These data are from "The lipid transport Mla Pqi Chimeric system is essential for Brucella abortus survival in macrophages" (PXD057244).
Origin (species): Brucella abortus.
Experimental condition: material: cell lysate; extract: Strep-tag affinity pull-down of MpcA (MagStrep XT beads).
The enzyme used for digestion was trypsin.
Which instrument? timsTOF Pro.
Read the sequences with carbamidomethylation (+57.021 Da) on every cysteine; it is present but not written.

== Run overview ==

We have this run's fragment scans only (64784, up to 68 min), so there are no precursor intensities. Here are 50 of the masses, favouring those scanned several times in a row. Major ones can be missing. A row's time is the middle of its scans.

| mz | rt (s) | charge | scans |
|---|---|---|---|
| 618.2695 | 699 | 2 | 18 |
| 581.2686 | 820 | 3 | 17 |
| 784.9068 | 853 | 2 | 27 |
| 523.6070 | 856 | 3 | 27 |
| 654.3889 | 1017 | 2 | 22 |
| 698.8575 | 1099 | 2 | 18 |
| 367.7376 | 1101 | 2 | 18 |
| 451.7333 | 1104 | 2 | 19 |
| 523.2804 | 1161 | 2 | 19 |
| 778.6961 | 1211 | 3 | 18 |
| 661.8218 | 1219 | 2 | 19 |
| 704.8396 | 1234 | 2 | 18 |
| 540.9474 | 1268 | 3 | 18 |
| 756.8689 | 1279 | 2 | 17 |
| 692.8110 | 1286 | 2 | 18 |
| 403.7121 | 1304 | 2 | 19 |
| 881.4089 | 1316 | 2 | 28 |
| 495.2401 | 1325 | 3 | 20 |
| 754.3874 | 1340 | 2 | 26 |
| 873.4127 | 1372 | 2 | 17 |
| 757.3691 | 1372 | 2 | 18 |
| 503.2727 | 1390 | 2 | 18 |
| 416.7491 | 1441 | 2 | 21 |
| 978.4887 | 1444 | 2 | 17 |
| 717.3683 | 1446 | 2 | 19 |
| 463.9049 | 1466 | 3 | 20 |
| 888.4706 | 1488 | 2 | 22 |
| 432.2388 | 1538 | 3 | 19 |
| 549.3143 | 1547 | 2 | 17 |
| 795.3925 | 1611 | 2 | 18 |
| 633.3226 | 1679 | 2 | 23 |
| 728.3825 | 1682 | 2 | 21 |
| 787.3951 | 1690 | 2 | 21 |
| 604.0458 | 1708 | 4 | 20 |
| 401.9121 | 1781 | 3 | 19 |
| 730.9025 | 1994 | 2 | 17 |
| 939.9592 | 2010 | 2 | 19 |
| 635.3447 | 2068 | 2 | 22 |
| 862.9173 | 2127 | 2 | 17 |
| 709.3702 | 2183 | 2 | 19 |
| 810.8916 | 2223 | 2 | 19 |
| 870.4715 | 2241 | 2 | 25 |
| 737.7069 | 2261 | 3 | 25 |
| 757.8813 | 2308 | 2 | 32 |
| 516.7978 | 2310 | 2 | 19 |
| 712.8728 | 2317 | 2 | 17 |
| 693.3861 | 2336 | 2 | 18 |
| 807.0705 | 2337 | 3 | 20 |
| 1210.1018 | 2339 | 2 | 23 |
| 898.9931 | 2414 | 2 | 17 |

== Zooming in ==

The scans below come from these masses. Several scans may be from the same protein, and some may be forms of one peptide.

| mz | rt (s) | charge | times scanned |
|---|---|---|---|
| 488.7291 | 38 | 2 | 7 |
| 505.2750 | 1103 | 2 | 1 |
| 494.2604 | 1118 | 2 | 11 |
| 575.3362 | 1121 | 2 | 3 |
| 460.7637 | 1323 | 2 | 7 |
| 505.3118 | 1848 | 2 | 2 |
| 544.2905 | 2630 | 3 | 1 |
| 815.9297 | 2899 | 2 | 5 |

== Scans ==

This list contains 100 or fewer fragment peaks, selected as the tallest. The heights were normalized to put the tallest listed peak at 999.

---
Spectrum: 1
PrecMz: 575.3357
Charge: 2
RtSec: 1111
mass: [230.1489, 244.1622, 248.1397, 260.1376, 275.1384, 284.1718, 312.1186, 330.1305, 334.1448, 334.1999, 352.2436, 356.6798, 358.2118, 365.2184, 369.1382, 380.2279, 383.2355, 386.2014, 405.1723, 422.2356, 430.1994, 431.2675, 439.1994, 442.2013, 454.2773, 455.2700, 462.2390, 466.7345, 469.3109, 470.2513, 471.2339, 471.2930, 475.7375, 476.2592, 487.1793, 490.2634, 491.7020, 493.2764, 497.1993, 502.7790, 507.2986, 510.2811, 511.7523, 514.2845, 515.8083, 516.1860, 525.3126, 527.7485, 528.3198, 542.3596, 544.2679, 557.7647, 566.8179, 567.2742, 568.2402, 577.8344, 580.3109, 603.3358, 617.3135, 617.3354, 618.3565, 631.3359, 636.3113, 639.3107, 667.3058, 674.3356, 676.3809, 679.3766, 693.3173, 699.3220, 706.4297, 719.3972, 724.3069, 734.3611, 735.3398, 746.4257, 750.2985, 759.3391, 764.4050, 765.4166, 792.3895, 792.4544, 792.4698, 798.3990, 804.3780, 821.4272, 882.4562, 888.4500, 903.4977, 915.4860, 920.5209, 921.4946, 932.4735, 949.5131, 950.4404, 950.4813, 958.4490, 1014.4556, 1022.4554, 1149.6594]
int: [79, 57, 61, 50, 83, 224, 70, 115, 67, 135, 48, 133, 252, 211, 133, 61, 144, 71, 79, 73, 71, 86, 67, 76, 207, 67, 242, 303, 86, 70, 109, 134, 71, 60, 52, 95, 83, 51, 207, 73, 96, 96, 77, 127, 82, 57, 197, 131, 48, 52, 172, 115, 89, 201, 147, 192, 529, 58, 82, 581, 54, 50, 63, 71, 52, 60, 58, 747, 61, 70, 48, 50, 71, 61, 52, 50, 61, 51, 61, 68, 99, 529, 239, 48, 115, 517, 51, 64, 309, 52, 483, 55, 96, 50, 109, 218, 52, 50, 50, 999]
Likeliest peptide: TKQLVSQFAK
Match probability: 99%
Fragment matches: {"365.22": "y_3", "493.28": "y_4", "580.31": "y_5", "679.38": "y_6", "792.45": "y_7", "920.52": "y_8", "230.15": "b_2", "358.21": "b_3", "471.29": "b_4", "903.50": "y_8-NH3", "515.81": "y_9-H2O 2+", "915.49": "b_8-NH3", "566.82": "prec-NH3 2+", "1149.66": "prec", "469.31": "internal KQLV"}
Apparently also in the isolation window: EAEGFYAVHK, 2+, precursor 575.78. Ions: y_2 284.17, b_3 330.13, y_4 454.28, y_6 764.41, y_7 821.43

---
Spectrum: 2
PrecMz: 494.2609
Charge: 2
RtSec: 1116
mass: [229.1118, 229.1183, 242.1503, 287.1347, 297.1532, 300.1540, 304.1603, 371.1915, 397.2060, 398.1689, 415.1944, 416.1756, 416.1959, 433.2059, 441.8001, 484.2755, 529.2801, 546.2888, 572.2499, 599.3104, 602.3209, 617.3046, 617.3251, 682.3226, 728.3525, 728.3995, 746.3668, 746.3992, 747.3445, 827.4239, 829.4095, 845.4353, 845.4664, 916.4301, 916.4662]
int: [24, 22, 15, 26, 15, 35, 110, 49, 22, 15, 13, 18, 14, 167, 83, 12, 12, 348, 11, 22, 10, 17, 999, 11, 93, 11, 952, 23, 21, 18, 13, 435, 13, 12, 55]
Likeliest peptide: AAVEALEER
Match probability: 99%
Fragment matches: {"304.16": "y_2", "433.21": "y_3", "546.29": "y_4", "617.33": "y_5", "746.37": "y_6", "845.44": "y_7", "916.47": "y_8", "242.15": "b_3", "371.19": "b_4", "287.13": "y_2-NH3", "415.19": "y_3-H2O", "416.18": "y_3-NH3", "599.31": "y_5-H2O", "728.35": "y_6-H2O", "827.42": "y_7-H2O", "229.12": "internal VE", "300.15": "internal AVE"}

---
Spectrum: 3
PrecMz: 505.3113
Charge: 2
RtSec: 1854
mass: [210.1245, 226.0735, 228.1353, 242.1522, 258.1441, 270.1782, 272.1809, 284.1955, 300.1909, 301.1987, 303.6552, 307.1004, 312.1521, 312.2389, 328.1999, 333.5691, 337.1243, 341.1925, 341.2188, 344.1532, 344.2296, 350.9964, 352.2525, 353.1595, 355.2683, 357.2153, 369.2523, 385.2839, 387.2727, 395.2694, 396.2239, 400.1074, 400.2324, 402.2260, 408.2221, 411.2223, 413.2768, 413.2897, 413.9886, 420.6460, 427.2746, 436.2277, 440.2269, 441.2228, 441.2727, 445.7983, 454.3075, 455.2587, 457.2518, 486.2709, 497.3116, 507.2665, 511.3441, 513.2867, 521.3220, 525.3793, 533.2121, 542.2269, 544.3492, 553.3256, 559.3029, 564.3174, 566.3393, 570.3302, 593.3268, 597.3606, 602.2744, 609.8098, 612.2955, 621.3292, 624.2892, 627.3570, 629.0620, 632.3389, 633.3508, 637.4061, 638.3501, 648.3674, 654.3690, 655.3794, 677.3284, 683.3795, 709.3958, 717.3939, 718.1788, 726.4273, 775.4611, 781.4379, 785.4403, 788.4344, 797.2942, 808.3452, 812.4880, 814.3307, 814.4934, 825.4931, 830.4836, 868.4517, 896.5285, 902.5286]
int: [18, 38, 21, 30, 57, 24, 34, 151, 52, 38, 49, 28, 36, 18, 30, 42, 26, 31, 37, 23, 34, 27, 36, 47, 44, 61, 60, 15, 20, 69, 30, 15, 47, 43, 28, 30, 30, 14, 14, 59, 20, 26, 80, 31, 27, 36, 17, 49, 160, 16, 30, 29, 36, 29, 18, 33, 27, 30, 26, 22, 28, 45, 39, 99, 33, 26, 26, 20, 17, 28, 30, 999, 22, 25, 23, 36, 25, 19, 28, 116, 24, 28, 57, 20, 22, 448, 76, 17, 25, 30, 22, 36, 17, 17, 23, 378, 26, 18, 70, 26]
Likeliest peptide: LAVVGLGPGAR
Match probability: 99%
Fragment matches: {"400.23": "y_4", "457.25": "y_5", "570.33": "y_6", "627.36": "y_7", "726.43": "y_8", "825.49": "y_9", "896.53": "y_10", "284.20": "b_3", "440.23": "y_5-NH3", "709.40": "y_8-NH3", "228.14": "internal GLG", "369.25": "internal VVGL"}
Apparently also in the isolation window: TVVLNQPIQ, 2+, precursor 506.30. Ions: b_3 300.19, y_3 357.22, b_4 413.28, b_6 655.38

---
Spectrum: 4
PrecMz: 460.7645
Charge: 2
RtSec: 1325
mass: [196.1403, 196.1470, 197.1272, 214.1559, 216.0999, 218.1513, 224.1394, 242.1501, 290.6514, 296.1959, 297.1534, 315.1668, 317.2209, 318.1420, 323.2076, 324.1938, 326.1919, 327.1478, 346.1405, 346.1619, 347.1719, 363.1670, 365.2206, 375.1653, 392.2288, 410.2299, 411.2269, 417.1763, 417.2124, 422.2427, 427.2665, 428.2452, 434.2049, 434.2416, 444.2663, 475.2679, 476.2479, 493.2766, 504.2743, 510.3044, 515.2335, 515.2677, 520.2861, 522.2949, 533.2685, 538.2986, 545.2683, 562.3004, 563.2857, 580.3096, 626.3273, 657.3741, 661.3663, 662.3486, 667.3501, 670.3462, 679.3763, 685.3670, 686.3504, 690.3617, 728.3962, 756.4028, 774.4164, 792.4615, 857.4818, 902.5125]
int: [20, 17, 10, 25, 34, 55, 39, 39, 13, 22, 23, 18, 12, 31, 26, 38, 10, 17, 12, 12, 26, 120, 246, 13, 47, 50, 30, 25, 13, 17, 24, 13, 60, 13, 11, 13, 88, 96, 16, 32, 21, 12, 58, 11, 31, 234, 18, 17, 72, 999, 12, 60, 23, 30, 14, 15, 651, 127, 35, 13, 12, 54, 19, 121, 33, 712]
Relative to scan 1, this peptide measures about 229.14 Da lighter. Recurring here: scan 1's y_3, y_4, y_5, y_6 and y_7. Moved by the same mass: scan 1's b_4 to 242.15 (b_2 here).
Likeliest peptide: QLVSQFAK
Match probability: 99%
Fragment matches: {"218.15": "y_2", "365.22": "y_3", "493.28": "y_4", "580.31": "y_5", "679.38": "y_6", "792.46": "y_7", "242.15": "b_2", "428.25": "b_4", "774.42": "b_7", "475.27": "y_4-H2O", "476.25": "y_4-NH3", "562.30": "y_5-H2O", "563.29": "y_5-NH3", "661.37": "y_6-H2O", "662.35": "y_6-NH3", "224.14": "b_2-H2O", "323.21": "b_3-H2O", "324.19": "b_3-NH3", "411.23": "b_4-NH3", "538.30": "b_5-H2O", "685.37": "b_6-H2O", "686.35": "b_6-NH3", "756.40": "b_7-H2O", "214.16": "a_2", "216.10": "internal SQ", "297.15": "internal VSQ-H2O", "315.17": "internal VSQ", "347.17": "internal QFA", "363.17": "internal SQF", "434.20": "internal SQFA"}

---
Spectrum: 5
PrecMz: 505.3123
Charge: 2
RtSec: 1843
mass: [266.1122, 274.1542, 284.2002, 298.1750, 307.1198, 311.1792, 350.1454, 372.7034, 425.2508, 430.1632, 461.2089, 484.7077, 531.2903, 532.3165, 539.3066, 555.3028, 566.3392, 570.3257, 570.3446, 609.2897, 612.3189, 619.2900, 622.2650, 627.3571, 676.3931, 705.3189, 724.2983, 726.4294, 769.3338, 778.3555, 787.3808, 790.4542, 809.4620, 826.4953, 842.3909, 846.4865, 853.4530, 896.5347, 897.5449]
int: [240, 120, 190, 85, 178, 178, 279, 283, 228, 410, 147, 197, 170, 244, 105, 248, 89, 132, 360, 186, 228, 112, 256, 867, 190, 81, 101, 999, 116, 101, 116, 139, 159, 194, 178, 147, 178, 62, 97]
The same precursor as scan 3 and at about the same time. Recurring here: that scan's b_3, y_6, y_7, y_8 and y_10.
Likeliest peptide: LAVVGLGPGAR
Match probability: 90%
Fragment matches: {"570.34": "y_6", "627.36": "y_7", "726.43": "y_8", "896.53": "y_10", "284.20": "b_3"}

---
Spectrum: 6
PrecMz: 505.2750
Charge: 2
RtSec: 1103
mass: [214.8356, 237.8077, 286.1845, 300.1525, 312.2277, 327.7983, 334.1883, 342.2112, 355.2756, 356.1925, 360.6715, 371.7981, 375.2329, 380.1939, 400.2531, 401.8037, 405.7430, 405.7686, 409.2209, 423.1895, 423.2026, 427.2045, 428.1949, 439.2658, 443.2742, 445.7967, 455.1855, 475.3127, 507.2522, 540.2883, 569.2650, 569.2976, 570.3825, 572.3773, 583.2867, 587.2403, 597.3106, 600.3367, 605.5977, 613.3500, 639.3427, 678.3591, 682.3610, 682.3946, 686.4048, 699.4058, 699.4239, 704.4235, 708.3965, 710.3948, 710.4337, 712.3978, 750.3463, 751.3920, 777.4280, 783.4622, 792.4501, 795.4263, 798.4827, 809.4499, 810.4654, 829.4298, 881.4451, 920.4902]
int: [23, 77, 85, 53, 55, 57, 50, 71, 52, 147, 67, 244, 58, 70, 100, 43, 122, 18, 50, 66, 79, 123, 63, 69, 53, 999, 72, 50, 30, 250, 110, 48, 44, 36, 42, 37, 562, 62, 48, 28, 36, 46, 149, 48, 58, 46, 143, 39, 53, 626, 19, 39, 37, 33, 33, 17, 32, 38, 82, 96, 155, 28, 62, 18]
Likeliest peptide: AEVLGLHDR
Match probability: 99%
Fragment matches: {"427.20": "y_3", "540.29": "y_4", "597.31": "y_5", "710.39": "y_6", "300.15": "b_3", "920.49": "y_8-H2O"}

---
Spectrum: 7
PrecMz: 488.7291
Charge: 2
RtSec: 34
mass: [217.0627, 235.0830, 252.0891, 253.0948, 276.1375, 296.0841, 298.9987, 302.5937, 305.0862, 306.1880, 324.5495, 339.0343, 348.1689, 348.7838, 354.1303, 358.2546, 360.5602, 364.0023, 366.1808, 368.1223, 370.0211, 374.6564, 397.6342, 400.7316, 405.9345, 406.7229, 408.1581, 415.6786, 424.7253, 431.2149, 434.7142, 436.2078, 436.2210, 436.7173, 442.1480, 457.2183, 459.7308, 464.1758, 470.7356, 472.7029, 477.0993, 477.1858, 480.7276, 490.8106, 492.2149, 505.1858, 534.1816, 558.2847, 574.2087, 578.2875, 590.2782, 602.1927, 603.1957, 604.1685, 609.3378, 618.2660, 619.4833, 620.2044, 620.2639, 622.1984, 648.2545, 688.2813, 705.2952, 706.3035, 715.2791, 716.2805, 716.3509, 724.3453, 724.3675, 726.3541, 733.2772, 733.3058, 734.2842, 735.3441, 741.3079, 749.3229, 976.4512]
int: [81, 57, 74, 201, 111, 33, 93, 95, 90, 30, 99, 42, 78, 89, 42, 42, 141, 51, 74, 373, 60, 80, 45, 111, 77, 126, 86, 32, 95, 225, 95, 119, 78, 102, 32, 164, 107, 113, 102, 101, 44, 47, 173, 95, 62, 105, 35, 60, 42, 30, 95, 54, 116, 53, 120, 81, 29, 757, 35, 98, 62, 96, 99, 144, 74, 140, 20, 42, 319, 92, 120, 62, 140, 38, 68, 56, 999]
Likeliest peptide: N[Deamidated]HDHDLPK
Match probability: 99%
Fragment matches: {"609.34": "y_5", "724.37": "y_6", "431.21": "y_7 2+", "253.09": "b_2", "368.12": "b_3", "505.19": "b_4", "620.20": "b_5", "733.31": "b_6", "415.68": "b_7 2+", "235.08": "b_2-H2O", "602.19": "b_5-H2O", "715.28": "b_6-H2O", "716.28": "b_6-NH3", "477.19": "a_4", "705.30": "a_6", "976.45": "prec", "366.18": "internal HDL"}

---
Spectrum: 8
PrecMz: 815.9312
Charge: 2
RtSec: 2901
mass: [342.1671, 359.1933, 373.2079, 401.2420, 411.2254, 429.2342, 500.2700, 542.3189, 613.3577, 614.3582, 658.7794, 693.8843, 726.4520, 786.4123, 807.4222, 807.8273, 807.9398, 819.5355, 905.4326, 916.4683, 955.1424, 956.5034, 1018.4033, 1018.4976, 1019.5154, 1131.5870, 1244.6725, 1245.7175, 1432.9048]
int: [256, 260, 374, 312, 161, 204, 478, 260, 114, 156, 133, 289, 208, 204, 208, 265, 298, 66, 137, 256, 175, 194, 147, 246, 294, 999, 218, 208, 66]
Likeliest peptide: ASDLIIIDDLASADAK
Match probability: 90%
Fragment matches: {"905.43": "y_9", "1018.50": "y_10", "1131.59": "y_11", "1244.67": "y_12", "500.27": "b_5", "613.36": "b_6", "726.45": "b_7", "956.50": "b_9", "807.42": "prec-NH3 2+", "429.23": "internal SDLI"}

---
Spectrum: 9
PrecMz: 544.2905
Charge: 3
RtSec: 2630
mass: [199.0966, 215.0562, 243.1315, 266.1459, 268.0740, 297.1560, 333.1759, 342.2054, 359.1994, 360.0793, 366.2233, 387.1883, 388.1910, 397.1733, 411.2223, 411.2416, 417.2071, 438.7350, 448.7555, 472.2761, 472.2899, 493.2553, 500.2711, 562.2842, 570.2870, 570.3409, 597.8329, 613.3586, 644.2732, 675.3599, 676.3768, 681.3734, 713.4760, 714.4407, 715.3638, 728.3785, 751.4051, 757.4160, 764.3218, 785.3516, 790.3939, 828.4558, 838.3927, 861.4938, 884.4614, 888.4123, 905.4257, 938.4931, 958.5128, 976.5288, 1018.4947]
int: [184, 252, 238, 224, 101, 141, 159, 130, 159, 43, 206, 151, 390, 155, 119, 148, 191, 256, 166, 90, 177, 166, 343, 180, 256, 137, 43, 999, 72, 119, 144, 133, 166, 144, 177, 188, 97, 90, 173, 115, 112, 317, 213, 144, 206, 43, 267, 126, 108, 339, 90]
Same neutral mass as scan 8, in a different charge state, but 5 min earlier. Shared peaks include scan 8's b_5, b_6, y_9 and y_10.
Likeliest peptide: ASDLIIIDDLASADAK
Match probability: 99%
Fragment matches: {"333.18": "y_3", "562.28": "y_6", "675.36": "y_7", "790.39": "y_8", "905.43": "y_9", "1018.49": "y_10", "387.19": "b_4", "500.27": "b_5", "613.36": "b_6", "728.38": "y_14-NH3 2+", "938.49": "b_9-H2O", "472.28": "a_5"}

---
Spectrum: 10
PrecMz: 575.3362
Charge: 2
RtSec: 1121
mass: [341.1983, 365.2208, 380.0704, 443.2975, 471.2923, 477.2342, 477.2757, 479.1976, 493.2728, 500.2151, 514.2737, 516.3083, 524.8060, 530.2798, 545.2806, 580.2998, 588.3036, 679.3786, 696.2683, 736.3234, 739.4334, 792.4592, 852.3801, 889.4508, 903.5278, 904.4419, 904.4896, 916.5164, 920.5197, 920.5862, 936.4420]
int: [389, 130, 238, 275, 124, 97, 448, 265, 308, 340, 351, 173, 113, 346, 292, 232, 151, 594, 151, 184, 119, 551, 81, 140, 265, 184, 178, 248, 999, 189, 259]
Same precursor as scan 1 and at about the same time. Shared peaks include scan 1's b_4, y_3, y_4, y_5, y_6, y_7 and y_8.
Likeliest peptide: TKQLVSQFAK
Match probability: 99%
Fragment matches: {"365.22": "y_3", "493.27": "y_4", "580.30": "y_5", "679.38": "y_6", "792.46": "y_7", "920.52": "y_8", "524.81": "y_9 2+", "471.29": "b_4", "443.30": "a_4"}

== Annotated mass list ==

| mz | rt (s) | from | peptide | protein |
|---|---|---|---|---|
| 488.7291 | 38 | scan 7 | N[Deamidated]HDHDLPK | rplD |
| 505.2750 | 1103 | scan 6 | AEVLGLHDR | CbiG, precorrin-3B C17-methyltransferase (Q57CK7) |
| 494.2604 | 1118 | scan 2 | AAVEALEER | rplD |
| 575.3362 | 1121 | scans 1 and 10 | TKQLVSQFAK | rplD |
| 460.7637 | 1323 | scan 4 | QLVSQFAK | rplD |
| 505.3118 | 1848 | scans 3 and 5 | LAVVGLGPGAR | CbiG, precorrin-3B C17-methyltransferase (Q57CK7) |
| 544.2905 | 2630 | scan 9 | ASDLIIIDDLASADAK | rplD |
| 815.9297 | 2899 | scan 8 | ASDLIIIDDLASADAK | rplD |

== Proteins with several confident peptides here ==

- Scans 1, 2, 4, 7, 8, 9 and 10: 5 peptides of Large ribosomal subunit protein uL4 (rplD, Q57CQ9). These scans cover residues 95-102, 119-144 and 196-204 of its 206 residues.
- Scans 3, 5 and 6: 2 peptides of CbiG, precorrin-3B C17-methyltransferase (BruAb1_1290, Q57CK7). These scans cover residues 26-34 and 312-322 of its 564 residues.